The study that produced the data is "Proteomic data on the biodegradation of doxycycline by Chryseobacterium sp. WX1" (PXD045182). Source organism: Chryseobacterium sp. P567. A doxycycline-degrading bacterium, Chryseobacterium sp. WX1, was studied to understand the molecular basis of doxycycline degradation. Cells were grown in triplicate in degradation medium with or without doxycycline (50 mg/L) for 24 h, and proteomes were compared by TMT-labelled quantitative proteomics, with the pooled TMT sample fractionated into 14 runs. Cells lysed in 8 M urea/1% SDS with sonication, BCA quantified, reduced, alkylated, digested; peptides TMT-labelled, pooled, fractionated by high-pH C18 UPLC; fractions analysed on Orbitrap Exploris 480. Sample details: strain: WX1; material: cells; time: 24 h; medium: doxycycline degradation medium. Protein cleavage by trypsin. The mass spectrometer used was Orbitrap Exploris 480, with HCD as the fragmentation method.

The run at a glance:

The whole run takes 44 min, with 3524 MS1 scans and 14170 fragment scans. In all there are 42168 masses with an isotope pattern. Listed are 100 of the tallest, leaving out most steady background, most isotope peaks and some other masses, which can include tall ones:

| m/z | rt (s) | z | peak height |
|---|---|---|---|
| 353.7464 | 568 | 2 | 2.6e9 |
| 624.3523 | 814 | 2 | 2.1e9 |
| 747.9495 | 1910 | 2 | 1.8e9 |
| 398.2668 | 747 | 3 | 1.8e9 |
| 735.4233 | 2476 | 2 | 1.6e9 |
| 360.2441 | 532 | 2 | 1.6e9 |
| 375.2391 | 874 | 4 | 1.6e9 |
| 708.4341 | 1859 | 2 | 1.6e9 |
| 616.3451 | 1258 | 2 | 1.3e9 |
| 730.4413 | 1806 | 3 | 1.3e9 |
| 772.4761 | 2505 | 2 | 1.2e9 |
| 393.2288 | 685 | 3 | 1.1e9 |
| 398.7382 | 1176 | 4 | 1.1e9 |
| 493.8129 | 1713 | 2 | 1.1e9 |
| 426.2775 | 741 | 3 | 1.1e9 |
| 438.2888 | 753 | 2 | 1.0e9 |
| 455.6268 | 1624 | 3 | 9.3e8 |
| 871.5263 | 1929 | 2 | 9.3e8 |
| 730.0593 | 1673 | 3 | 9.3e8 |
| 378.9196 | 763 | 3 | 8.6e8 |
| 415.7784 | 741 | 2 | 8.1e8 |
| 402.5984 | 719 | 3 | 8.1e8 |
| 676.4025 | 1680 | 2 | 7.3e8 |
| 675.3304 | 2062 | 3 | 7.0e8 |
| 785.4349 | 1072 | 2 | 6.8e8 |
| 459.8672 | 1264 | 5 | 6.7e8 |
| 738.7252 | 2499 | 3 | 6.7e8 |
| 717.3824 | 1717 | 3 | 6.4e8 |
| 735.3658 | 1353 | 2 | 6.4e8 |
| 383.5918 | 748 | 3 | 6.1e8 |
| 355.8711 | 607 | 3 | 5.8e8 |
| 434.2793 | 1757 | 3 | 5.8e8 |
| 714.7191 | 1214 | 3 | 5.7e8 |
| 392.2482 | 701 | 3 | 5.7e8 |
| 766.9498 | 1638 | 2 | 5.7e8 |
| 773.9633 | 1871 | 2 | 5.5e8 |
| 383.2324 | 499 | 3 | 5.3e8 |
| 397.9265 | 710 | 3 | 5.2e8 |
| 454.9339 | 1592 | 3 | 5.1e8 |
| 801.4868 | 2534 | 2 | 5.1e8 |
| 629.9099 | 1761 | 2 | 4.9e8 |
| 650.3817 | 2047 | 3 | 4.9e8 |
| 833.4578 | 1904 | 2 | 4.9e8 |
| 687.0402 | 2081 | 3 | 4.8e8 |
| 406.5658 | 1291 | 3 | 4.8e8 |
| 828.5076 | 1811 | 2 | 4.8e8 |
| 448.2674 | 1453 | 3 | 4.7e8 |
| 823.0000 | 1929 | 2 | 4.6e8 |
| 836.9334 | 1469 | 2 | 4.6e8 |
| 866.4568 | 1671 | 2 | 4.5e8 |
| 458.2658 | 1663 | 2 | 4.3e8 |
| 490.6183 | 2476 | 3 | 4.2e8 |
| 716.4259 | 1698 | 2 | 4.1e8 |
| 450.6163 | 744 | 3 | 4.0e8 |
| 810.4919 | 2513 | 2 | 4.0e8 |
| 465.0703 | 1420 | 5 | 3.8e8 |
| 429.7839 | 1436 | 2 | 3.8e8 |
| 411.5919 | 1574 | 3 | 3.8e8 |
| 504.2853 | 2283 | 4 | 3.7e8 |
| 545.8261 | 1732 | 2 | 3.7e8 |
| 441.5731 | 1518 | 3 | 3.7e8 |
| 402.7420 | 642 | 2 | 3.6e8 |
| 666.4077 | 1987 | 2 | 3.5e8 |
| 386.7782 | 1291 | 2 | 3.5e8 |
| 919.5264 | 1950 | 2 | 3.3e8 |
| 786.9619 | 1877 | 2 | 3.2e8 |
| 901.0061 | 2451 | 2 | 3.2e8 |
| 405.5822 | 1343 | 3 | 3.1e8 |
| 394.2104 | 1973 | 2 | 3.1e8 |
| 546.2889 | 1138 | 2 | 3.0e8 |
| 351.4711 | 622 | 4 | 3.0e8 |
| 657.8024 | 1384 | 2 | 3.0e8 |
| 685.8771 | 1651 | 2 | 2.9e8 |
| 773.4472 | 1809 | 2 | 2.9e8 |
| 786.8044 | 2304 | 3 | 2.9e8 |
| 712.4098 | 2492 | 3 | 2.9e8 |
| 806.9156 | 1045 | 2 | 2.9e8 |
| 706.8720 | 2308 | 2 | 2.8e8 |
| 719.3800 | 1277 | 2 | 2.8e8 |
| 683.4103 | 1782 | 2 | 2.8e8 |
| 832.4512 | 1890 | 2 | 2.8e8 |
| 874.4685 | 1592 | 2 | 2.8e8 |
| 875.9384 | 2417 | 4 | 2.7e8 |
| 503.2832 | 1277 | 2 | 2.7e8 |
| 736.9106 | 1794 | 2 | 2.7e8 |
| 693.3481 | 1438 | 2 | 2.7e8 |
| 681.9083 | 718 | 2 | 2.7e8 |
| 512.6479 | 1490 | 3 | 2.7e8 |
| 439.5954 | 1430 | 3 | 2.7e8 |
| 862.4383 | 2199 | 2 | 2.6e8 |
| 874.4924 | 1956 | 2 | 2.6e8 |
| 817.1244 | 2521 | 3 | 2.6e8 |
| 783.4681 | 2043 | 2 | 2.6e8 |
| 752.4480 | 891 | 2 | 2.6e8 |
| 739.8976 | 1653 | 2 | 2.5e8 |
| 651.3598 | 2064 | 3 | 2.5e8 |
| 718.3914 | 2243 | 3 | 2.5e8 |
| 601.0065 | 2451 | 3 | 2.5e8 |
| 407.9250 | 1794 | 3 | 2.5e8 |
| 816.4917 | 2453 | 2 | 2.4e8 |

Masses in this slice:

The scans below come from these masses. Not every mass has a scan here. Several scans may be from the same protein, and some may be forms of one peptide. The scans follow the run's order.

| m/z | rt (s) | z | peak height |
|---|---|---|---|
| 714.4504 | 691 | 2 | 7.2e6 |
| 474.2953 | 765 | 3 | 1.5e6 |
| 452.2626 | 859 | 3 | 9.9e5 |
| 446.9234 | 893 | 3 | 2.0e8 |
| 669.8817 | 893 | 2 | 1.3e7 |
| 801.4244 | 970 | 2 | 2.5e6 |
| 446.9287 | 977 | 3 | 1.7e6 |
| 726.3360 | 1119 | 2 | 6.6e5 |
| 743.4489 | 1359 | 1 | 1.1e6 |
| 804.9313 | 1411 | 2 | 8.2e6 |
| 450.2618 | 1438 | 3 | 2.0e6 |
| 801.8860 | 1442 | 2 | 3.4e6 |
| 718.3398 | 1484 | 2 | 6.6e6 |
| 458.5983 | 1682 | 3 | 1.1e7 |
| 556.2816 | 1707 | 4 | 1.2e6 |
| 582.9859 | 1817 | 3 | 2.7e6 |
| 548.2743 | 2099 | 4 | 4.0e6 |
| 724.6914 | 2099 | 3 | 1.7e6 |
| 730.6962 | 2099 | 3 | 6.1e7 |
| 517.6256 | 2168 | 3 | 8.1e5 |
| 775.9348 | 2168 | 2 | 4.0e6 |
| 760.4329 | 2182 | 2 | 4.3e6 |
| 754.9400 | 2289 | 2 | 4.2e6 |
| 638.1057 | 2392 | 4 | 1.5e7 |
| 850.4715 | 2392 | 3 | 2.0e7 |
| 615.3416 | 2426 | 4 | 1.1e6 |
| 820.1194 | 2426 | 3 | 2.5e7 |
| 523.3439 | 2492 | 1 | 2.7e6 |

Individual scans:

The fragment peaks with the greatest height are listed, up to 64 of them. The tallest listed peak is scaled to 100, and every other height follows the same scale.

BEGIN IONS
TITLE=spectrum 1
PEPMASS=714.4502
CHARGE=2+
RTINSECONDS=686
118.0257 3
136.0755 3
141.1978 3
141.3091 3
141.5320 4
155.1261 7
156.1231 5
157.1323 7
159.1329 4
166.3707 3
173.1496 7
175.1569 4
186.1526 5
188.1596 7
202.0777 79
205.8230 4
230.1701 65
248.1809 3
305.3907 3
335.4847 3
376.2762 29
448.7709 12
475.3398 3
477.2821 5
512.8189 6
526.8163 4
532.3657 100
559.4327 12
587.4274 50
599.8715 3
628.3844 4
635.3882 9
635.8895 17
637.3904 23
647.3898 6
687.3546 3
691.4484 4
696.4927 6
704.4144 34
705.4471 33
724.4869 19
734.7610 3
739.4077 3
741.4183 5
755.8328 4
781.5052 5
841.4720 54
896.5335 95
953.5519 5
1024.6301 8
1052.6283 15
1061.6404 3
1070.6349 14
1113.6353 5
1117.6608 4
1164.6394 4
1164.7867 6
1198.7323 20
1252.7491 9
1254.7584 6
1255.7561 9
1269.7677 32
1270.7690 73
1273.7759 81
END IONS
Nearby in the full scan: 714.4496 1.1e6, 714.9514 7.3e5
Annotated peaks: {"y1+ +K(+229.16)": 376.2762, "y2+ +V": 475.3398, "y3+ +G": 532.3657, "y4+ +D": 647.3898, "y5+ +G": 704.4144, "y6+ +H": 841.4720, "b1+ +(+229.16)-K(+229.16)": 587.4274, "b2+ +H": 724.4869, "b3+ +G": 781.5052, "b4+ +D": 896.5335, "b4++": 448.7709, "b5+ +G": 953.5519, "b5++": 477.2821, "b6+ +V": 1052.6283, "b6++": 526.8163, "a1+": 559.4327, "a2+": 696.4927, "a6+": 1024.6301, "precursor-H2O++": 705.4471, "intact tag": 230.1701}
Potential peptides:
#1 (+229.16)-K(+229.16)HGDGVK(+229.16) - high, 98%
Protein: 4-hydroxyphenylpyruvate dioxygenase (hppD, A0A411DQ73, Chryseobacterium indologenes)

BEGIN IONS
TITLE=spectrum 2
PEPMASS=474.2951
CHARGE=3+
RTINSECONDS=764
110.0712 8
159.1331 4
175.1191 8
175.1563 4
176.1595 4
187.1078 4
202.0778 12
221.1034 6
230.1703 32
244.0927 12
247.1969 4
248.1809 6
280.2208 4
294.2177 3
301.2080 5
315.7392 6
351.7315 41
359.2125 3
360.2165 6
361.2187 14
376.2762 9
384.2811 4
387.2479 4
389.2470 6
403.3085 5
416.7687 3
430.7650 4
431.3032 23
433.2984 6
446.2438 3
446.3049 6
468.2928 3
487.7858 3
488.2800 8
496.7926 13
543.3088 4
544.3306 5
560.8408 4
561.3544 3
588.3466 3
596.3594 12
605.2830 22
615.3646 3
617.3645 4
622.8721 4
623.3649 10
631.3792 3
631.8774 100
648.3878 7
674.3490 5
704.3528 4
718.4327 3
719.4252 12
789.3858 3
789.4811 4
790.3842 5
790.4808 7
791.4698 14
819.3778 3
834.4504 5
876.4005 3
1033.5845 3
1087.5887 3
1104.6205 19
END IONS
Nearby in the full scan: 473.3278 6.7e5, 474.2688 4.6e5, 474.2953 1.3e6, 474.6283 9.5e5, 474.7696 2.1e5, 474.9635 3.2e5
Annotated peaks: {"y1+ +K(+229.16)": 376.2762, "y3+ +NA": 561.3544, "y5+ +TG": 719.4252, "y5++": 360.2165, "b2++ +(+229.16)-DK(+229.16)": 351.7315, "b4++ +TG": 430.7650, "b5++ +N": 487.7858, "y3-NH3+": 544.3306, "precursor-H2O+++": 468.2928, "intact tag": 230.1703}
Potential peptides:
#1 (+229.16)-DK(+229.16)TGNAK(+229.16) - medium, 75%
#2 (+229.16)-K(+229.16)DTGNAK(+229.16) - very low, 10%
Protein: a variant or close relative of Tetratricopeptide repeat protein (EU348_12335, A0A411DNQ3, Chryseobacterium indologenes), if the peptide is right

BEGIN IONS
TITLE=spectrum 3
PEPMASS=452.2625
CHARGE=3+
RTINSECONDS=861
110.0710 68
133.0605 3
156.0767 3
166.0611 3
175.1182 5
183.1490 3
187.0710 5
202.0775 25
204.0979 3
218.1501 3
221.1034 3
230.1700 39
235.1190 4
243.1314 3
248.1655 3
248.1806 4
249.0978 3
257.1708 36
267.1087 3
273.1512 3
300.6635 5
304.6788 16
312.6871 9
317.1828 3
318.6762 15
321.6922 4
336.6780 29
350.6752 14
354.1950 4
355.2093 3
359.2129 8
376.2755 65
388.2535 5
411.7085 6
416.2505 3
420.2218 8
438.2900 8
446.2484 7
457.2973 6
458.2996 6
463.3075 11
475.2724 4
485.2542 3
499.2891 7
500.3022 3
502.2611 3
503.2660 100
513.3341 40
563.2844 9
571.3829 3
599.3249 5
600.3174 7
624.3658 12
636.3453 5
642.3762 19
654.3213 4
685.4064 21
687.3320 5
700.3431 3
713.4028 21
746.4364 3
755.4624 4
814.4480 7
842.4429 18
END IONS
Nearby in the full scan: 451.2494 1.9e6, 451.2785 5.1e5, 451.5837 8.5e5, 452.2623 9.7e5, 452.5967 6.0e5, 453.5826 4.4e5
Annotated peaks: {"y1+ +K(+229.16)": 376.2755, "y2+ +H": 513.3341, "y2++": 257.1708, "y3+ +Q(+0.98)": 642.3762, "y3++": 321.6922, "y4+ +I": 755.4624, "b1+ +(+229.16)-E": 359.2129, "b2+ +S": 446.2484, "b3+ +G": 503.2660, "b4+ +P": 600.3174, "b5+ +I": 713.4028, "b6+ +Q(+0.98)": 842.4429, "y3-H2O+": 624.3658, "b3-H2O+": 485.2542, "a3+": 475.2724, "a5+": 685.4064, "a6+": 814.4480, "int IQ(+0.98)": 243.1314, "int Q(+0.98)H": 267.1087, "imm H": 110.0710, "intact tag": 230.1700}
Potential peptides:
#1 (+229.16)-ESGPIQ(+0.98)HK(+229.16) - high, 99%
Protein: DUF2807 domain-containing protein (EU348_13955, A0A411DPE8, Chryseobacterium indologenes)

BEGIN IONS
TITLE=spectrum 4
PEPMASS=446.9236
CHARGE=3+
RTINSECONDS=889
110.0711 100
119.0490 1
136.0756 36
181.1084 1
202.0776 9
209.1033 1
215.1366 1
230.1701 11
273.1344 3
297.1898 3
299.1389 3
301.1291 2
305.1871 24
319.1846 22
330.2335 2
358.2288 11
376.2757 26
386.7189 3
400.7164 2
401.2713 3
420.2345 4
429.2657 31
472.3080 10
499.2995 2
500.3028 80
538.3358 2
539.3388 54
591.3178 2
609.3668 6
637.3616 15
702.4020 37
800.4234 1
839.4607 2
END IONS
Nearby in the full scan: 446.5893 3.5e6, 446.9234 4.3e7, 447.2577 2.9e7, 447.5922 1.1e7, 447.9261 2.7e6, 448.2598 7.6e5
Annotated peaks: {"y1+ +K(+229.16)": 376.2757, "y2+ +Y": 539.3388, "y3+ +Y": 702.4020, "y4+ +H": 839.4607, "y4++": 420.2345, "b1+ +(+229.16)-Q": 358.2288, "b2+ +A": 429.2657, "b3+ +A": 500.3028, "b4+ +H": 637.3616, "b4++": 319.1846, "b5+ +Y": 800.4234, "b5++": 400.7164, "a1+": 330.2335, "a2+": 401.2713, "a3+": 472.3080, "a4+": 609.3668, "int AH-CO": 181.1084, "int AH": 209.1033, "int HY-CO": 273.1344, "int HY": 301.1291, "imm H": 110.0711, "imm Y": 136.0756, "intact tag": 230.1701}
Potential peptides:
#1 (+229.16)-QAAHYYK(+229.16) - high, 99%
Protein: 4-hydroxyphenylpyruvate dioxygenase (hppD, A0A411DQ73, Chryseobacterium indologenes)

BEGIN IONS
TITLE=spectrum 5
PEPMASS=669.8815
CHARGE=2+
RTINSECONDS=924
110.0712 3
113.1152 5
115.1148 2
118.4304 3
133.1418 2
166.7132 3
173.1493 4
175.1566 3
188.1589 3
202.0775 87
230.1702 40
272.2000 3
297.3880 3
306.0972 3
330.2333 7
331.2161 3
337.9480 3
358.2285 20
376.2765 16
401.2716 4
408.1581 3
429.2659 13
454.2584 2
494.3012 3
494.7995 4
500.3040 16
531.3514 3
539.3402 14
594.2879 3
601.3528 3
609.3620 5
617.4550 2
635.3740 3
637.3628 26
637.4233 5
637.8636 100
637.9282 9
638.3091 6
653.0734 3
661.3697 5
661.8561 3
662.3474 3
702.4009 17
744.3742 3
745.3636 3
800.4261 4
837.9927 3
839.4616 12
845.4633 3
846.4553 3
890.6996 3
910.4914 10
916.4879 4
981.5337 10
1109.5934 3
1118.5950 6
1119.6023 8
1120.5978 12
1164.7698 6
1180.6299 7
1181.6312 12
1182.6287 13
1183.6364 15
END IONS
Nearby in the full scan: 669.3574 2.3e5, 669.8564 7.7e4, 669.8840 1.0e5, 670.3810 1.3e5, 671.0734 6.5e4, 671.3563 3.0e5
The same neutral mass as scan 4, in a different charge state. Shared peaks include that scan's b2+, b3+, b4+, b5+, y1+, y2+, y3+ and y4+.
Annotated peaks: {"y1+ +K(+229.16)": 376.2765, "y2+ +Y": 539.3402, "y3+ +Y": 702.4009, "y4+ +H": 839.4616, "y5+ +A": 910.4914, "y6+ +A": 981.5337, "b1+ +(+229.16)-Q": 358.2285, "b2+ +A": 429.2659, "b3+ +A": 500.3040, "b4+ +H": 637.3628, "b5+ +Y": 800.4261, "a1+": 330.2333, "a2+": 401.2716, "precursor-NH3++": 661.3697, "imm H": 110.0712, "intact tag": 230.1702}
Potential peptides:
#1 (+229.16)-QAAHYYK(+229.16) - high, 99%
Protein: 4-hydroxyphenylpyruvate dioxygenase (hppD, A0A411DQ73, Chryseobacterium indologenes)

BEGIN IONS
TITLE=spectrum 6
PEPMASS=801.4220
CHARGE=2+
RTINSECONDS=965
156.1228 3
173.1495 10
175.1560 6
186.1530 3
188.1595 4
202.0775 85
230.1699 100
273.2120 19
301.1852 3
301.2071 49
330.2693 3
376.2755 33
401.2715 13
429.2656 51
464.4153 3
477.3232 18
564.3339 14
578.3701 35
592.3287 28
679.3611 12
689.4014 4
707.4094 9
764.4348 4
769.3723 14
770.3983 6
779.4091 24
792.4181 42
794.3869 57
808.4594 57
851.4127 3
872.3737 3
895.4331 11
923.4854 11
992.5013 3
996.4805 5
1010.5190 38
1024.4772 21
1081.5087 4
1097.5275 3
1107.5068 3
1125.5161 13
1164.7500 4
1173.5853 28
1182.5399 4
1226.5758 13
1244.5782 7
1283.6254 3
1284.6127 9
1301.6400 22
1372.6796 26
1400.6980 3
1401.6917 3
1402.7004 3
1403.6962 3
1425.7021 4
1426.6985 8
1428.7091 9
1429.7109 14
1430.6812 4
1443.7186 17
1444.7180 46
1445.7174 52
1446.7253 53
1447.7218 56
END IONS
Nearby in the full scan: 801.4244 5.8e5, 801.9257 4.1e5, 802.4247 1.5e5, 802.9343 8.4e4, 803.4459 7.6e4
Annotated peaks: {"y1+ +K(+229.16)": 376.2755, "y2+ +T": 477.3232, "y3+ +T": 578.3701, "y4+ +E": 707.4094, "y5+ +T": 808.4594, "y6+ +D": 923.4854, "y7+ +S": 1010.5190, "y8+ +Y": 1173.5853, "y9+ +Q": 1301.6400, "b1+ +(+229.16)-A": 301.2071, "b2+ +Q": 429.2656, "b3+ +Y": 592.3287, "b4+ +S": 679.3611, "b5+ +D": 794.3869, "b6+ +T": 895.4331, "b7+ +E": 1024.4772, "b8+ +T": 1125.5161, "b9+ +T": 1226.5758, "y4-H2O+": 689.4014, "y7-H2O+": 992.5013, "y9-H2O+": 1283.6254, "y9-NH3+": 1284.6127, "b8-H2O+": 1107.5068, "a1+": 273.2120, "a2+": 401.2715, "a3+": 564.3339, "a7+": 996.4805, "a8+": 1097.5275, "precursor-H2O++": 792.4181, "intact tag": 230.1699}
Potential peptides:
#1 (+229.16)-AQYSDTETTK(+229.16) - high, 99%
Protein: Tetratricopeptide repeat protein (EU348_12335, A0A411DNQ3, Chryseobacterium indologenes)

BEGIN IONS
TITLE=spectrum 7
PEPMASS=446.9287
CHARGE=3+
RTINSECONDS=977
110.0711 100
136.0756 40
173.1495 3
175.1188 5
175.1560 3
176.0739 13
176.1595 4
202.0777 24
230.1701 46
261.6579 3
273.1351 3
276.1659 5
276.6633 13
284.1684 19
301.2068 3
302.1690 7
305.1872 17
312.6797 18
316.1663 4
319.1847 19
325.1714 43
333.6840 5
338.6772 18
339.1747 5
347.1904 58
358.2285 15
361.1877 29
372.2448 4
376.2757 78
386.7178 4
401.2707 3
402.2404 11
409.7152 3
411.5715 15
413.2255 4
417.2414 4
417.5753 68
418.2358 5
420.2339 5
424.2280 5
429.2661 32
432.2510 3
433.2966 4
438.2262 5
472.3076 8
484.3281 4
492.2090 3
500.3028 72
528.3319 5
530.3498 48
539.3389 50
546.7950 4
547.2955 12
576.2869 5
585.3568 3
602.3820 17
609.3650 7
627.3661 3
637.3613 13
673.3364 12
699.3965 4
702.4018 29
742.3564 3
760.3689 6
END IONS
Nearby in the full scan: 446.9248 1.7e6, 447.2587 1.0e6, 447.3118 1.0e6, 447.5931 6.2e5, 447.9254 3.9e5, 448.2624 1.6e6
Same precursor as scan 4. Shared peaks include scan 4's b2+, b3+, b4+, b4++, y1+, y2+, y3+ and y4++.
Annotated peaks: {"y1+ +K(+229.16)": 376.2757, "y2+ +Y": 539.3389, "y3+ +Y": 702.4018, "y4++ +H": 420.2339, "b1+ +(+229.16)-Q": 358.2285, "b2+ +A": 429.2661, "b3+ +A": 500.3028, "b4+ +H": 637.3613, "b4++": 319.1847, "y2-NH3++": 261.6579, "a2+": 401.2707, "a3+": 472.3076, "a4+": 609.3650, "imm H": 110.0711, "imm Y": 136.0756, "intact tag": 230.1701}
Potential peptides:
#1 (+229.16)-QAAHYYK(+229.16) - fairly high, 90%
Protein: 4-hydroxyphenylpyruvate dioxygenase (hppD, A0A411DQ73, Chryseobacterium indologenes)

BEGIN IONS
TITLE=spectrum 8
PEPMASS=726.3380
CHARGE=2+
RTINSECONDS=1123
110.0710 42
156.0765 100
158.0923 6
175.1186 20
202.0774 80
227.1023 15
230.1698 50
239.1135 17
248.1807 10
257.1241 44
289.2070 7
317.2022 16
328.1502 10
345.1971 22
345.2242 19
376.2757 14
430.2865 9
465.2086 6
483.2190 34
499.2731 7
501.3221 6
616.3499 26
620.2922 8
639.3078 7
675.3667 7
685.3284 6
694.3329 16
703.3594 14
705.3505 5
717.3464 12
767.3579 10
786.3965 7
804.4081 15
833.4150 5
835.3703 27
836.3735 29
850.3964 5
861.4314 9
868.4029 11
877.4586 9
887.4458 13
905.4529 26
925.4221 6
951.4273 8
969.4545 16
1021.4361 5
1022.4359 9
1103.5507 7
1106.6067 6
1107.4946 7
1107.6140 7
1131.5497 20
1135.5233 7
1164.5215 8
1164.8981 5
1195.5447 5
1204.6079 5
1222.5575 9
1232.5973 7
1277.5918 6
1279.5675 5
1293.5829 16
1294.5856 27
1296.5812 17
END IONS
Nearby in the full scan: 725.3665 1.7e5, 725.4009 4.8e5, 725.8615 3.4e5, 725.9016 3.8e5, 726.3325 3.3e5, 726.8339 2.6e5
Annotated peaks: {"y1+ +H": 156.0765, "y2+ +T": 257.1241, "y4+ +PE": 483.2190, "b4+": 620.2922, "b5+ +F": 767.3579, "b6+ +T": 868.4029, "b7+ +T": 969.4545, "b9+ +PE": 1195.5447, "b10+ +T": 1296.5812, "y2-H2O+": 239.1135, "y4-H2O+": 465.2086, "b3-CH4SO+": 499.2731, "b5-CH4SO+": 703.3594, "b6-CH4SO+": 804.4081, "b6-H2O+": 850.3964, "b7-CH4SO+": 905.4529, "b9-CH4SO+": 1131.5497, "b10-CH4SO+": 1232.5973, "precursor-CH4SO++": 694.3329, "int TPE": 328.1502, "imm H": 110.0710, "intact tag": 230.1698}
Potential peptides:
#1 (+229.16)-GM(+15.99)EGFTTPETH - high, 99%
Protein: glutaryl-CoA dehydrogenase (ETF) (EG352_01720, A0AAD0YPS6, Chryseobacterium indologenes)

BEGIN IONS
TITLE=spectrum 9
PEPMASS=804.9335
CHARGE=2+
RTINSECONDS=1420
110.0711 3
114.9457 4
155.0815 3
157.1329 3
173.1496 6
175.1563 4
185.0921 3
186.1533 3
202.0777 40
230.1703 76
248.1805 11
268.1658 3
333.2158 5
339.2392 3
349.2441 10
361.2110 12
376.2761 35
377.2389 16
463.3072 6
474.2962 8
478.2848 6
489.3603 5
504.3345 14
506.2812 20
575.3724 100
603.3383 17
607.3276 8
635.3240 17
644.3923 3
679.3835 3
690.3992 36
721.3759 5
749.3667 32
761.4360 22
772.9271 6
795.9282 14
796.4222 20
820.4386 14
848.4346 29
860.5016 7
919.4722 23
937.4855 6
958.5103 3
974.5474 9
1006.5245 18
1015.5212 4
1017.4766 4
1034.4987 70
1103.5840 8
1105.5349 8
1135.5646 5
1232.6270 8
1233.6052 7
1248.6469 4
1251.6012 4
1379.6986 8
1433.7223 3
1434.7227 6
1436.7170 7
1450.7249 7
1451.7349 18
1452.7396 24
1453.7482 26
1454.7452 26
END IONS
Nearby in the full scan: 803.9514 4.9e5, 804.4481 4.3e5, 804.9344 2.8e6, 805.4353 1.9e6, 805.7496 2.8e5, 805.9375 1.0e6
Annotated peaks: {"y1+ +K(+229.16)": 376.2761, "y2+ +Q": 504.3345, "y3+ +A": 575.3724, "y4+ +N(+0.98)": 690.3992, "y5+ +A": 761.4360, "y6+ +V": 860.5016, "y7+ +N": 974.5474, "y8+ +E": 1103.5840, "y9+ +E": 1232.6270, "b1+ +(+229.16)-F": 377.2389, "b2+ +E": 506.2812, "b3+ +E": 635.3240, "b4+ +N": 749.3667, "b5+ +V": 848.4346, "b6+ +A": 919.4722, "b7+ +N(+0.98)": 1034.4987, "b8+ +A": 1105.5349, "b9+ +Q": 1233.6052, "b7-NH3+": 1017.4766, "a1+": 349.2441, "a2+": 478.2848, "a3+": 607.3276, "a4+": 721.3759, "a5+": 820.4386, "precursor-H2O++": 795.9282, "precursor-NH3++": 796.4222, "intact tag": 230.1703}
Potential peptides:
#1 (+229.16)-FEENVAN(+0.98)AQK(+229.16) - high, 99%
Protein: Damage-inducible protein DinB (EU348_10915, A0A411DMR8, Chryseobacterium indologenes)

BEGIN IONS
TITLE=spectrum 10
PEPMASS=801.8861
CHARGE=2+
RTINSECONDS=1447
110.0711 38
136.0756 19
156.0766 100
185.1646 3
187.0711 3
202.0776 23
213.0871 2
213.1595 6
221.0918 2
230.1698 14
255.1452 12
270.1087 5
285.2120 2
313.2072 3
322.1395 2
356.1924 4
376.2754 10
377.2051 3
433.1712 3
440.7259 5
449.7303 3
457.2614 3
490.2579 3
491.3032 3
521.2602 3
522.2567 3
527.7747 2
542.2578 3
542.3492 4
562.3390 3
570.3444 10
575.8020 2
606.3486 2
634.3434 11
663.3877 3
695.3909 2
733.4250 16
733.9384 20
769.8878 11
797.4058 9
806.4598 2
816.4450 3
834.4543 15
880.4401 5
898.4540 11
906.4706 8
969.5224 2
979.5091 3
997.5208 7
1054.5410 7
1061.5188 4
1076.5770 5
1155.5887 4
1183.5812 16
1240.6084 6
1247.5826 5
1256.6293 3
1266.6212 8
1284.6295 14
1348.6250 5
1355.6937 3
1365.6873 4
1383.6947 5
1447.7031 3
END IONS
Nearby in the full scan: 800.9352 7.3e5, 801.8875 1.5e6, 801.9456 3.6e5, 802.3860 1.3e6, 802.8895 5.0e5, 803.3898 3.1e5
Annotated peaks: {"y1+ +H": 156.0766, "y2+ +V": 255.1452, "y3+ +T": 356.1924, "y5+ +GE": 542.2578, "b1+ +(+229.16)-M(+15.99)": 377.2051, "b3+ +SG": 521.2602, "b4+ +I": 634.3434, "b5+ +Y": 797.4058, "b6+ +T": 898.4540, "b7+ +Y": 1061.5188, "b9+ +GE": 1247.5826, "b10+ +T": 1348.6250, "b11+ +V": 1447.7031, "b3-CH4SO+": 457.2614, "b4-CH4SO+": 570.3444, "b6-CH4SO+": 834.4543, "b6-H2O+": 880.4401, "b7-CH4SO+": 997.5208, "b8-CH4SO+": 1054.5410, "b9-CH4SO+": 1183.5812, "b10-CH4SO+": 1284.6295, "b11-CH4SO+": 1383.6947, "a4+": 606.3486, "precursor-CH4SO++": 769.8878, "int GE": 187.0711, "int YG": 221.0918, "int TYG": 322.1395, "imm H": 110.0711, "imm Y": 136.0756, "intact tag": 230.1698}
Potential peptides:
#1 (+229.16)-M(+15.99)SGIYTYGETVH - high, 99%
Protein: 4-hydroxyphenylpyruvate dioxygenase (hppD, A0A411DQ73, Chryseobacterium indologenes)

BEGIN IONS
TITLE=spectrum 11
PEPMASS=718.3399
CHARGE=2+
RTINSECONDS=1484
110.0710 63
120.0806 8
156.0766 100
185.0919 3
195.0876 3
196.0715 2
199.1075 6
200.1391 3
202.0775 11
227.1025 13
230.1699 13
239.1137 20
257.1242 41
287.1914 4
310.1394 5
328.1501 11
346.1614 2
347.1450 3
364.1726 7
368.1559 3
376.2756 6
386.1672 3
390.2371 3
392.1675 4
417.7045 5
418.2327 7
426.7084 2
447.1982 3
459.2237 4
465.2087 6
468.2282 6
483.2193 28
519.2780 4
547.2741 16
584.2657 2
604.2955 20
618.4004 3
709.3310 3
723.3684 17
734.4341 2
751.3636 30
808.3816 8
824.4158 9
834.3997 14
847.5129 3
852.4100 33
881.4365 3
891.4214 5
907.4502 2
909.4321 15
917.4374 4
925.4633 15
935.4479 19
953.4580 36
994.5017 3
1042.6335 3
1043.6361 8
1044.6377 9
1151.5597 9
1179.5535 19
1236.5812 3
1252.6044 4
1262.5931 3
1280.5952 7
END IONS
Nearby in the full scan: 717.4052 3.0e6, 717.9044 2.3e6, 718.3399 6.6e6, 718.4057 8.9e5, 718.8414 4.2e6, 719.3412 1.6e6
Relative to scan 8, this peptide measures about 16.00 Da lighter. Recurring here: scan 8's y1+, y2+ and y4+. Moved by the same mass: that scan's b4+ to 604.2955, b5+ to 751.3636, b6+ to 852.4100, b7+ to 953.4580, b9+ to 1179.5535.
Annotated peaks: {"y1+ +H": 156.0766, "y2+ +T": 257.1242, "y3+ +E": 386.1672, "y4+ +P": 483.2193, "y5+ +T": 584.2657, "b1+ +(+229.16)-G": 287.1914, "b2+ +M": 418.2327, "b3+ +E": 547.2741, "b4+ +G": 604.2955, "b5+ +F": 751.3636, "b6+ +T": 852.4100, "b7+ +T": 953.4580, "b9+ +PE": 1179.5535, "b10+ +T": 1280.5952, "y2-H2O+": 239.1137, "y3-H2O+": 368.1559, "y4-H2O+": 465.2087, "b6-H2O+": 834.3997, "b7-H2O+": 935.4479, "b10-H2O+": 1262.5931, "a2+": 390.2371, "a3+": 519.2780, "a5+": 723.3684, "a6+": 824.4158, "a7+": 925.4633, "a9+": 1151.5597, "a10+": 1252.6044, "precursor-H2O++": 709.3310, "int TP": 199.1075, "int PE": 227.1025, "int TPE-H2O": 310.1394, "int TPE": 328.1501, "imm H": 110.0710, "imm F": 120.0806, "intact tag": 230.1699}
Potential peptides:
#1 (+229.16)-GMEGFTTPETH - high, 99%
Protein: glutaryl-CoA dehydrogenase (ETF) (EG352_01720, A0AAD0YPS6, Chryseobacterium indologenes)

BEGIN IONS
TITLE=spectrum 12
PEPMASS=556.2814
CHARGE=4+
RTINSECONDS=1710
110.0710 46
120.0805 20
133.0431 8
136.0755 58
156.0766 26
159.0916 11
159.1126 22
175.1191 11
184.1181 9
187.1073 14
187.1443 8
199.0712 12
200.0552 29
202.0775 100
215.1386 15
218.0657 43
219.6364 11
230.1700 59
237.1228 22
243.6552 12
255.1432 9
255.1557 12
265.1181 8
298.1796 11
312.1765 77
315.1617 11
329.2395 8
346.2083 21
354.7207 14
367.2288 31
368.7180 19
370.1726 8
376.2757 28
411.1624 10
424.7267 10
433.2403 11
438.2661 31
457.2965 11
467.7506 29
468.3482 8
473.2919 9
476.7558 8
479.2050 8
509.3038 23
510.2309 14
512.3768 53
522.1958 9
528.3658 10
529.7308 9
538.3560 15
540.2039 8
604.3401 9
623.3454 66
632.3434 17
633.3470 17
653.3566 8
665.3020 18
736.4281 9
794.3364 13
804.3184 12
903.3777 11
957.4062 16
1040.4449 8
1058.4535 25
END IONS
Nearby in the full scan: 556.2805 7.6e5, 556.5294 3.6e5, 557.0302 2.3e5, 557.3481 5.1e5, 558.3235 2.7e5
Annotated peaks: {"y1+ +H": 156.0766, "y2+ +V": 255.1432, "y3+ +D": 370.1726, "y6+ +GTH": 665.3020, "y7+ +E": 794.3364, "y8+ +Y": 957.4062, "y8++": 479.2050, "y9+ +T": 1058.4535, "y9++": 529.7308, "b1+ +(+229.16)-H": 367.2288, "b1++": 184.1181, "b2+ +A": 438.2661, "b2++": 219.6364, "b3+ +A": 509.3038, "b3++": 255.1557, "b4+ +N": 623.3454, "b4++": 312.1765, "b5+ +L": 736.4281, "b5++": 368.7180, "b6++ +E": 433.2403, "b7++ +S": 476.7558, "y9-H2O+": 1040.4449, "b6-NH3++": 424.7267, "b7-H2O++": 467.7506, "int SV-CO": 159.1126, "int SV": 187.1073, "int IT-CO": 187.1443, "int IT": 215.1386, "int TY-CO": 237.1228, "int TY": 265.1181, "int GTHD": 411.1624, "imm H": 110.0710, "imm Y": 136.0755, "intact tag": 230.1700}
Potential peptides:
#1 (+229.16)-HAANLESVITYEGTHDVH - high, 99%
Protein: glutaryl-CoA dehydrogenase (ETF) (EG352_01720, A0AAD0YPS6, Chryseobacterium indologenes)

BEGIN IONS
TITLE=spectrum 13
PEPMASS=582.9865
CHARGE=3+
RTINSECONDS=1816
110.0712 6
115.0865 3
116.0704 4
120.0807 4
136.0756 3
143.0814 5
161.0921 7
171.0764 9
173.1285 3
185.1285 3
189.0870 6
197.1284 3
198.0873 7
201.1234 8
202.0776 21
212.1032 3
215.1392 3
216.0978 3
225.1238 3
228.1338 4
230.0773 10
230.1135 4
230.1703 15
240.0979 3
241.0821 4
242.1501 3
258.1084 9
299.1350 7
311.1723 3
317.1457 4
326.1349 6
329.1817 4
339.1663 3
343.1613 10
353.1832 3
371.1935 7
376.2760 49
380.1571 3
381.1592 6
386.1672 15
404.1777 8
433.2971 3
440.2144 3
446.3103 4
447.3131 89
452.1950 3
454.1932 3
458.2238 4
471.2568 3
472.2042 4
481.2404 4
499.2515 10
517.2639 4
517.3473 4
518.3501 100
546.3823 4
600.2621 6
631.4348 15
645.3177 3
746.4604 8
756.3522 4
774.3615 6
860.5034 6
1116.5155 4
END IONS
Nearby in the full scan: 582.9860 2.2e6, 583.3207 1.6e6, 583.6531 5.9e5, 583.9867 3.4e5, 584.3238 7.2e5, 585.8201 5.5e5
Annotated peaks: {"y1+ +K(+229.16)": 376.2760, "y2+ +A": 447.3131, "y3+ +A": 518.3501, "y4+ +L": 631.4348, "y5+ +D": 746.4604, "y6+ +N": 860.5034, "b2+ +ST": 189.0870, "b3+ +Q": 317.1457, "b4+ +S": 404.1777, "b5+ +I": 517.2639, "b6+ +Q": 645.3177, "b7+ +E": 774.3615, "b10+ +LND": 1116.5155, "b2-H2O+": 171.0764, "b3-H2O+": 299.1350, "b4-H2O+": 386.1672, "b5-H2O+": 499.2515, "b7-H2O+": 756.3522, "a2+": 161.0921, "int AA-CO": 115.0865, "int AA": 143.0814, "int SI-CO": 173.1285, "int LA": 185.1285, "int QS-H2O": 198.0873, "int SI": 201.1234, "int TQ-H2O": 212.1032, "int QS": 216.0978, "int LN": 228.1338, "int ND": 230.0773, "int TQ": 230.1135, "int QE-H2O": 240.0979, "int IQ": 242.1501, "int QE": 258.1084, "int QSI-H2O": 311.1723, "int QSI": 329.1817, "int LND": 343.1613, "int IQE-H2O": 353.1832, "int IQE": 371.1935, "int SIQE": 458.2238, "int ELND": 472.2042, "intact tag": 230.1703}
Potential peptides:
#1 STQSIQELNDLAAK(+229.16) - high, 99%
Protein: O-methyltransferase (EU348_01865, A0A411DHW4, Chryseobacterium indologenes)

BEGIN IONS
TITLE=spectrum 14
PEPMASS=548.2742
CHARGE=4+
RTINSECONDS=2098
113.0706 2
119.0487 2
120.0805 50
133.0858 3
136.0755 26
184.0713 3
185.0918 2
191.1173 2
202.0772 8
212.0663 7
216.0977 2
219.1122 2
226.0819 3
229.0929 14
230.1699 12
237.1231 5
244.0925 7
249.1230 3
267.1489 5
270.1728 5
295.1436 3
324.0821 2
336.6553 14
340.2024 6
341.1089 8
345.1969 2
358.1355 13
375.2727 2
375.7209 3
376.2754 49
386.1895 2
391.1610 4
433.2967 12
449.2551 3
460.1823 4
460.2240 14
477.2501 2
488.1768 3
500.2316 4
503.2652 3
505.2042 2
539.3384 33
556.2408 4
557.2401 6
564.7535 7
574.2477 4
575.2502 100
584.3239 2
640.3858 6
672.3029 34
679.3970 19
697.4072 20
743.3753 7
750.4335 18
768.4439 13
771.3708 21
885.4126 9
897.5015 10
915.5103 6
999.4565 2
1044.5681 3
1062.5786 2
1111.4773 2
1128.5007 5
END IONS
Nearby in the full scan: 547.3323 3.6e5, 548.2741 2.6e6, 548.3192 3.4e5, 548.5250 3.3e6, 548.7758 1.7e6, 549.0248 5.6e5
Annotated peaks: {"y1+ +K(+229.16)": 376.2754, "y2+ +Y": 539.3384, "y2++": 270.1728, "y3+ +T": 640.3858, "y4+ +G": 697.4072, "y5+ +A": 768.4439, "y6+ +F": 915.5103, "y7+ +F": 1062.5786, "b1+ +(+229.16)-D": 345.1969, "b2+ +D": 460.2240, "b3+ +D": 575.2502, "b4+ +P": 672.3029, "b5+ +V": 771.3708, "b6+ +N": 885.4126, "b7+ +N": 999.4565, "b8+ +E": 1128.5007, "y4-H2O+": 679.3970, "y4-H2O++": 340.2024, "y5-H2O+": 750.4335, "y5-H2O++": 375.7209, "y6-H2O+": 897.5015, "y6-H2O++": 449.2551, "y7-H2O+": 1044.5681, "b3-H2O+": 557.2401, "b8-NH3+": 1111.4773, "a5+": 743.3753, "int FA-CO": 191.1173, "int NE-CO": 216.0977, "int FA": 219.1122, "int NE-H2O": 226.0819, "int NN": 229.0929, "int NE": 244.0925, "int FF-CO": 267.1489, "int FF": 295.1436, "int NNE": 358.1355, "int NEF": 391.1610, "int NNEF": 505.2042, "imm F": 120.0805, "imm Y": 136.0755, "intact tag": 230.1699}
Potential peptides:
#1 (+229.16)-DDDPVNNEFFAGTYK(+229.16) - high, 99%
Protein: Lipoprotein (EU348_17475, A0A411DR75, Chryseobacterium indologenes)

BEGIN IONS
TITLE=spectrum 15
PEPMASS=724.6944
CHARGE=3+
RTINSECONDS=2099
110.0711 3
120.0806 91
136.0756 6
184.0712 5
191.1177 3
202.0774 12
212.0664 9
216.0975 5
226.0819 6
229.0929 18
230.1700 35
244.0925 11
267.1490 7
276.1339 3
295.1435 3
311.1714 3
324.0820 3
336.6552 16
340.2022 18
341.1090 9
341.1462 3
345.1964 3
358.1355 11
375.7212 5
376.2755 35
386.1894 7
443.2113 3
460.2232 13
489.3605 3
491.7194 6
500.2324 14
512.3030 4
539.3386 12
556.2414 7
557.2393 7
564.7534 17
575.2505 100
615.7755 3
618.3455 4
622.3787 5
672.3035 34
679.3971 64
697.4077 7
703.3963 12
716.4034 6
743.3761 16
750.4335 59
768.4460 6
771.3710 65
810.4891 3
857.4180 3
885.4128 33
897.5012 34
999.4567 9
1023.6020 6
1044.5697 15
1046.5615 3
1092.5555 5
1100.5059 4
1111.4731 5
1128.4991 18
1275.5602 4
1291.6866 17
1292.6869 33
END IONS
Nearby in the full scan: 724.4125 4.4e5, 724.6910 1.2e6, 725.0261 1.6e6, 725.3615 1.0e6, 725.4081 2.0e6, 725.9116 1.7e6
Annotated peaks: no assignments
Potential peptides: unknown

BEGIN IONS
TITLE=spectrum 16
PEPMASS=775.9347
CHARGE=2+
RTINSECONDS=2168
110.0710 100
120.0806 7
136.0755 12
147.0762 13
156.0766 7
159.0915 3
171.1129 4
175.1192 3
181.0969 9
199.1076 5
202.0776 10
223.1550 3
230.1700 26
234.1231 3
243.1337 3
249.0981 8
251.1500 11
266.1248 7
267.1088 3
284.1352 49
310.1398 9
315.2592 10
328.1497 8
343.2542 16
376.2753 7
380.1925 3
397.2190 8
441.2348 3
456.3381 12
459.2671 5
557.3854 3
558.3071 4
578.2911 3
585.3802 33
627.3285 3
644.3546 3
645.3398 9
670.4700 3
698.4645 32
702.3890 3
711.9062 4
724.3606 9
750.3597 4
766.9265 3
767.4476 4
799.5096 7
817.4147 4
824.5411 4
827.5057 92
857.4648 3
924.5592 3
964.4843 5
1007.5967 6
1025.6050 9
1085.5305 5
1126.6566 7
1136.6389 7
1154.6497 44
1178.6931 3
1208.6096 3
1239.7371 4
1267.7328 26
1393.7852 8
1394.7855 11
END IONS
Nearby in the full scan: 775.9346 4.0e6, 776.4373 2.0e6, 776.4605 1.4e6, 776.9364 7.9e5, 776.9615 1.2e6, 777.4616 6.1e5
Annotated peaks: {"y1+ +Q": 147.0762, "y2+ +H": 284.1352, "y3+ +L": 397.2190, "y6+ +PTE": 724.3606, "y10+": 1208.6096, "b1+ +(+229.16)-I": 343.2542, "b2+ +L": 456.3381, "b3+ +E": 585.3802, "b4+ +I": 698.4645, "b5+ +E": 827.5057, "b6+ +P": 924.5592, "b7+ +T": 1025.6050, "b8+ +E": 1154.6497, "b9+ +L": 1267.7328, "y2-H2O+": 266.1248, "y2-NH3+": 267.1088, "y3-NH3+": 380.1925, "b7-H2O+": 1007.5967, "b8-H2O+": 1136.6389, "a1+": 315.2592, "a3+": 557.3854, "a4+": 670.4700, "a5+": 799.5096, "a8+": 1126.6566, "a9+": 1239.7371, "precursor-H2O++": 766.9265, "int PT-CO": 171.1129, "int PT-H2O": 181.0969, "int PT": 199.1076, "int LH-CO": 223.1550, "int LE": 243.1337, "int LH": 251.1500, "int EPT-H2O": 310.1398, "int EPT": 328.1497, "int IEPT": 441.2348, "int PTELH": 578.2911, "imm H": 110.0710, "intact tag": 230.1700}
Potential peptides:
#1 (+229.16)-ILEIEPTELHQ - high, 99%
Protein: Fructose-1,6-bisphosphatase class 1 (fbp, A0A411DJ07, Chryseobacterium indologenes)

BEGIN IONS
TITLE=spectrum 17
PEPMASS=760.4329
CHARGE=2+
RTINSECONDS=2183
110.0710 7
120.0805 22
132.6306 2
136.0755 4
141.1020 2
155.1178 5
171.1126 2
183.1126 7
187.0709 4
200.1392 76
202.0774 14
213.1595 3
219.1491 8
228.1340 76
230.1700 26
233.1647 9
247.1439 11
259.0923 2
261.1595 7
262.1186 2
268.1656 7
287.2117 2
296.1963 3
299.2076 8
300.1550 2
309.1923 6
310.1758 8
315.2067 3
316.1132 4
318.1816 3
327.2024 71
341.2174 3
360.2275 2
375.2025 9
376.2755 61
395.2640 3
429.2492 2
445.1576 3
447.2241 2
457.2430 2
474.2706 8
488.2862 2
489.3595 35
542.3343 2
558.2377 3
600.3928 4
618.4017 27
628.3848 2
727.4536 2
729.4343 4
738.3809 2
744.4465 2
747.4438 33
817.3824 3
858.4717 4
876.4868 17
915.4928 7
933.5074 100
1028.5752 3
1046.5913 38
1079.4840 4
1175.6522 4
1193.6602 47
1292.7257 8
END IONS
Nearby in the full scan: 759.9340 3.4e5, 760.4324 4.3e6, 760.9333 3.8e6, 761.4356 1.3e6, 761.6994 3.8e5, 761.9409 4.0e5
Annotated peaks: {"y1+ +K(+229.16)": 376.2755, "y2+ +I": 489.3595, "y3+ +E": 618.4017, "y4+ +E": 747.4438, "y5+ +E": 876.4868, "y6+ +G": 933.5074, "y7+ +L": 1046.5913, "y8+ +F": 1193.6602, "y9+ +V": 1292.7257, "b2+ +NL": 228.1340, "b3+ +V": 327.2024, "b4+ +F": 474.2706, "y3-H2O+": 600.3928, "y4-H2O+": 729.4343, "y5-H2O+": 858.4717, "y6-H2O+": 915.4928, "y7-H2O+": 1028.5752, "y8-H2O+": 1175.6522, "b3-H2O+": 309.1923, "b3-NH3+": 310.1758, "b4-NH3+": 457.2430, "a2+": 200.1392, "a3+": 299.2076, "int LG": 171.1126, "int GE": 187.0709, "int LV": 213.1595, "int VF-CO": 219.1491, "int FL-CO": 233.1647, "int VF": 247.1439, "int EE": 259.0923, "int FL": 261.1595, "int LGE": 300.1550, "int GEE": 316.1132, "int FLG": 318.1816, "int LVF": 360.2275, "int GEEE": 445.1576, "int FLGE": 447.2241, "imm F": 120.0805, "intact tag": 230.1700}
Potential peptides:
#1 NLVFLGEEEIK(+229.16) - high, 99%
Protein: Histidine--tRNA ligase (EU348_15920, A0A411DQF3, Chryseobacterium indologenes)

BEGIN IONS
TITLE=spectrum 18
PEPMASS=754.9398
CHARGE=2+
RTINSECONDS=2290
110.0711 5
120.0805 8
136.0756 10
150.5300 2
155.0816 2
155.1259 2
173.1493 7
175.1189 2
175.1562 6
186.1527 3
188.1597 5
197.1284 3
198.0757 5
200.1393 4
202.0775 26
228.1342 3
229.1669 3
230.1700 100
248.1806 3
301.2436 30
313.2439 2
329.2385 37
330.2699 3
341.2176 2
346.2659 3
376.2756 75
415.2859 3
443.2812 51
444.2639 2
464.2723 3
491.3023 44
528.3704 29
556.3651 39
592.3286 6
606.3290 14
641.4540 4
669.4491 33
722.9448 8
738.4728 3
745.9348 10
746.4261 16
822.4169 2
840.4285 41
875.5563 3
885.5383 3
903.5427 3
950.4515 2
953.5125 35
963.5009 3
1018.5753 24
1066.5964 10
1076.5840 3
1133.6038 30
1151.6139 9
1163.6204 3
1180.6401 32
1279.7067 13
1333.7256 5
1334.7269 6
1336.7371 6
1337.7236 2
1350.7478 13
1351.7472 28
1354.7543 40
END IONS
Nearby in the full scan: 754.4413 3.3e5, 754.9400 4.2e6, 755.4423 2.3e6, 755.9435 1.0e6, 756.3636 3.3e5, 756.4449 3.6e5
Annotated peaks: {"y1+ +K(+229.16)": 376.2756, "y2+ +D": 491.3023, "y3+ +D": 606.3290, "y5+ +SF": 840.4285, "y6+ +L": 953.5125, "y7+ +I": 1066.5964, "y8+ +N": 1180.6401, "b1+ +(+229.16)-V": 329.2385, "b2+ +N": 443.2812, "b3+ +I": 556.3651, "b4+ +L": 669.4491, "b6+ +SF": 903.5427, "b7+ +D": 1018.5753, "b8+ +D": 1133.6038, "y5-H2O+": 822.4169, "y8-NH3+": 1163.6204, "b5-H2O+": 738.4728, "b6-H2O+": 885.5383, "a1+": 301.2436, "a2+": 415.2859, "a3+": 528.3704, "a4+": 641.4540, "a6+": 875.5563, "precursor-H2O++": 745.9348, "precursor-NH3++": 746.4261, "int NI-CO": 200.1393, "int NI": 228.1342, "int NIL": 341.2176, "imm F": 120.0805, "intact tag": 230.1700}
Potential peptides:
#1 (+229.16)-VNILSFDDK(+229.16) - high, 99%
Protein: 4-hydroxyphenylpyruvate dioxygenase (hppD, A0A411DQ73, Chryseobacterium indologenes)

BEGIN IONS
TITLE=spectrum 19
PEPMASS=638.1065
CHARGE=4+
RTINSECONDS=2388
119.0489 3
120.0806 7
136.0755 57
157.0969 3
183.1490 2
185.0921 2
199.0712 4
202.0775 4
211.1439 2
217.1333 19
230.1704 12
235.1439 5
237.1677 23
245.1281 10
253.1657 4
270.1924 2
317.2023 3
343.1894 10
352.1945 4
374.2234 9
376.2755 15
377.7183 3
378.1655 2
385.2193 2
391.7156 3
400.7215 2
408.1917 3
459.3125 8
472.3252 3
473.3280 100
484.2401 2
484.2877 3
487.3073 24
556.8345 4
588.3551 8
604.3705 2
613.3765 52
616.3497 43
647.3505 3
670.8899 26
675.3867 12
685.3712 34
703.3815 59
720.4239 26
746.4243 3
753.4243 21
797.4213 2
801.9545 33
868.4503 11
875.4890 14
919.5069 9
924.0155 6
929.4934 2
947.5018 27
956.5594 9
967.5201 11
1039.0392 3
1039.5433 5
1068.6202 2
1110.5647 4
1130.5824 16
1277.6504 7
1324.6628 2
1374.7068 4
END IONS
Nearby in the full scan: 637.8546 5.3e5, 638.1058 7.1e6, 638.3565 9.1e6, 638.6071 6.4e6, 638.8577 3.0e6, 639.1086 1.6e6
Annotated peaks: {"y1+ +K(+229.16)": 376.2755, "y2+ +P": 473.3280, "y2++": 237.1677, "y3+ +D": 588.3551, "y4+ +S": 675.3867, "y5+ +A": 746.4243, "y7+ +PL": 956.5594, "y8++ +R": 556.8345, "y9++ +L": 613.3765, "y10++ +D": 670.8899, "y11++ +V": 720.4239, "y12++ +Y": 801.9545, "y13++ +F": 875.4890, "y14++ +P": 924.0155, "b1+ +(+229.16)-S": 317.2023, "b2+ +G": 374.2234, "b3+ +I": 487.3073, "b4+ +E": 616.3497, "b5+ +S": 703.3815, "b7+ +PF": 947.5018, "b8+ +Y": 1110.5647, "b10+ +VD": 1324.6628, "b12++ +LR": 797.4213, "b17++": 1039.0392, "y9-H2O++": 604.3705, "b5-H2O+": 685.3712, "b7-H2O+": 929.4934, "a3+": 459.3125, "a7+": 919.5069, "int SP-CO": 157.0969, "int PL-CO": 183.1490, "int SP": 185.0921, "int PL": 211.1439, "int PF-CO": 217.1333, "int PF": 245.1281, "int LR": 270.1924, "int YVD": 378.1655, "int DLR": 385.2193, "int PFY": 408.1917, "int PLASD": 484.2401, "int VDLR": 484.2877, "imm F": 120.0806, "imm Y": 136.0755, "intact tag": 230.1704, "b17++ M+1": 1039.5433}
Potential peptides:
#1 (+229.16)-SGIESPFYVDLRPLASDPK(+229.16) - high, 99%
Protein: Orotate phosphoribosyltransferase (pyrE, A0A411DKJ6, Chryseobacterium indologenes)

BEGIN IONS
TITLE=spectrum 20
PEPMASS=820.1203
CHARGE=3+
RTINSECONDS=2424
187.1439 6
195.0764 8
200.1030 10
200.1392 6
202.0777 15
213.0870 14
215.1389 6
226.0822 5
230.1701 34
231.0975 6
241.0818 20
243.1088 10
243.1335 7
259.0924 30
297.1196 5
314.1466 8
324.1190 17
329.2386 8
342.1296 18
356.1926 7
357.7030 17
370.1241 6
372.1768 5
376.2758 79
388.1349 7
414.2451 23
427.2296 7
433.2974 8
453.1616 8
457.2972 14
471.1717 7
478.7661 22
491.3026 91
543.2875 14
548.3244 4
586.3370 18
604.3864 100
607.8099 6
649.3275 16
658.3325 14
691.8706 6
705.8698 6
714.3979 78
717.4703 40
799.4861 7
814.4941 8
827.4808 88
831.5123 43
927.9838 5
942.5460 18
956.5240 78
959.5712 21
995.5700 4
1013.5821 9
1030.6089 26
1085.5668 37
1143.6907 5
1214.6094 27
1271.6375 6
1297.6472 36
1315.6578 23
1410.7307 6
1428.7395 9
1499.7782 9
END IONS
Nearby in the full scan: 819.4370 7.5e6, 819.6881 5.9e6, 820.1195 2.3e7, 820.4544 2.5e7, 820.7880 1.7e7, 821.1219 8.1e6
Annotated peaks: {"y1+ +K(+229.16)": 376.2758, "y2+ +D": 491.3026, "y3+ +I": 604.3864, "y4+ +L": 717.4703, "y5+ +N": 831.5123, "y6+ +Q": 959.5712, "y7+ +A": 1030.6089, "y8+ +L": 1143.6907, "b1+ +(+229.16)-V": 329.2386, "b2+ +Q": 457.2972, "b3+ +E": 586.3370, "b4+ +Q": 714.3979, "b5+ +I": 827.4808, "b6+ +E": 956.5240, "b7+ +E": 1085.5668, "b8+ +E": 1214.6094, "b9+ +T": 1315.6578, "b10+ +L": 1428.7395, "b11+ +A": 1499.7782, "y5-NH3+": 814.4941, "y6-NH3+": 942.5460, "y7-NH3+": 1013.5821, "b9-H2O+": 1297.6472, "b10-H2O+": 1410.7307, "a5+": 799.4861, "int TL-CO": 187.1439, "int AQ": 200.1030, "int ET-H2O": 213.0870, "int TL": 215.1389, "int ET": 231.0975, "int EE-H2O": 241.0818, "int QN": 243.1088, "int IE": 243.1335, "int EE": 259.0924, "int AQN": 314.1466, "int QNL": 356.1926, "int EEE-H2O": 370.1241, "int IEE": 372.1768, "int EEE": 388.1349, "int LAQN": 427.2296, "intact tag": 230.1701}
Potential peptides:
#1 (+229.16)-VQEQIEEETLAQNLIDK(+229.16) - high, 99%
Protein: Ferritin (EG352_05005, A0A1Z3W1B4, Chryseobacterium indologenes)

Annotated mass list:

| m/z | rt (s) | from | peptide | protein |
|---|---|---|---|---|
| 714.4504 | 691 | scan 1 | (+229.16)-K(+229.16)HGDGVK(+229.16) | hppD |
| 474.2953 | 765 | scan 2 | (+229.16)-DK(+229.16)TGNAK(+229.16) (uncertain) | a variant or close relative of Tetratricopeptide repeat protein (A0A411DNQ3), if the peptide is right |
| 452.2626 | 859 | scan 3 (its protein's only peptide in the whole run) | (+229.16)-ESGPIQ(+0.98)HK(+229.16) | DUF2807 domain-containing protein (A0A411DPE8) (rests on one peptide) |
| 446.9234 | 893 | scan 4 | (+229.16)-QAAHYYK(+229.16) | hppD |
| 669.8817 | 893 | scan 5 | (+229.16)-QAAHYYK(+229.16) | hppD |
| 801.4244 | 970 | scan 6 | (+229.16)-AQYSDTETTK(+229.16) | Tetratricopeptide repeat protein (A0A411DNQ3) |
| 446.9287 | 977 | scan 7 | (+229.16)-QAAHYYK(+229.16) | hppD |
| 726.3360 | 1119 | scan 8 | (+229.16)-GM(+15.99)EGFTTPETH | glutaryl-CoA dehydrogenase (ETF) (A0AAD0YPS6) |
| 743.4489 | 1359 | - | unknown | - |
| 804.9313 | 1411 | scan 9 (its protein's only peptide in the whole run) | (+229.16)-FEENVAN(+0.98)AQK(+229.16) | Damage-inducible protein DinB (A0A411DMR8) (rests on one peptide) |
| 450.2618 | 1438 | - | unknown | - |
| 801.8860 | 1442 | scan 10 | (+229.16)-M(+15.99)SGIYTYGETVH | hppD |
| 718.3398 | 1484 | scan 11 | (+229.16)-GMEGFTTPETH | glutaryl-CoA dehydrogenase (ETF) (A0AAD0YPS6) |
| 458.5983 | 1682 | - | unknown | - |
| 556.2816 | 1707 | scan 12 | (+229.16)-HAANLESVITYEGTHDVH | glutaryl-CoA dehydrogenase (ETF) (A0AAD0YPS6) |
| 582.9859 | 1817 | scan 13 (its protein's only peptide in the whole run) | STQSIQELNDLAAK(+229.16) | O-methyltransferase (A0A411DHW4) (rests on one peptide) |
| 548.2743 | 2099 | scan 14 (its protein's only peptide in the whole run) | (+229.16)-DDDPVNNEFFAGTYK(+229.16) | Lipoprotein (A0A411DR75) (rests on one peptide) |
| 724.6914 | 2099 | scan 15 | unknown | - |
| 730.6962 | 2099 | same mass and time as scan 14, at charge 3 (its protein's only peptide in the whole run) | (+229.16)-DDDPVNNEFFAGTYK(+229.16) | Lipoprotein (A0A411DR75) (rests on one peptide) |
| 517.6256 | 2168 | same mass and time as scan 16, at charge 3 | (+229.16)-ILEIEPTELHQ | fbp |
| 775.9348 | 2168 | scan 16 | (+229.16)-ILEIEPTELHQ | fbp |
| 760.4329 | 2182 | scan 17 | NLVFLGEEEIK(+229.16) | Histidine--tRNA ligase (A0A411DQF3) |
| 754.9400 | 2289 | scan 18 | (+229.16)-VNILSFDDK(+229.16) | hppD |
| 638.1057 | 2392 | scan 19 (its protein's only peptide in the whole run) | (+229.16)-SGIESPFYVDLRPLASDPK(+229.16) | pyrE (rests on one peptide) |
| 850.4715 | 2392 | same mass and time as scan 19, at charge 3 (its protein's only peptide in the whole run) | (+229.16)-SGIESPFYVDLRPLASDPK(+229.16) | pyrE (rests on one peptide) |
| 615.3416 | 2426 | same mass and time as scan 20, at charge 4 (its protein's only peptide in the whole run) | (+229.16)-VQEQIEEETLAQNLIDK(+229.16) | Ferritin (A0A1Z3W1B4) (rests on one peptide) |
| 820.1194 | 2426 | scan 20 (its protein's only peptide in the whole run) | (+229.16)-VQEQIEEETLAQNLIDK(+229.16) | Ferritin (A0A1Z3W1B4) (rests on one peptide) |
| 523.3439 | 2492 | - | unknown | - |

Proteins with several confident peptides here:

- Scans 1, 4, 5, 7, 10 and 18: 4 peptides of 4-hydroxyphenylpyruvate dioxygenase (hppD, A0A411DQ73, Chryseobacterium indologenes). These scans cover residues 34-40, 90-96, 135-146 and 205-213 of its 376 residues.
- Scans 8, 11 and 12: 2 peptides of glutaryl-CoA dehydrogenase (ETF) (EG352_01720, A0AAD0YPS6, Chryseobacterium indologenes). These scans cover residues 199-209 and 361-378 of its 392 residues.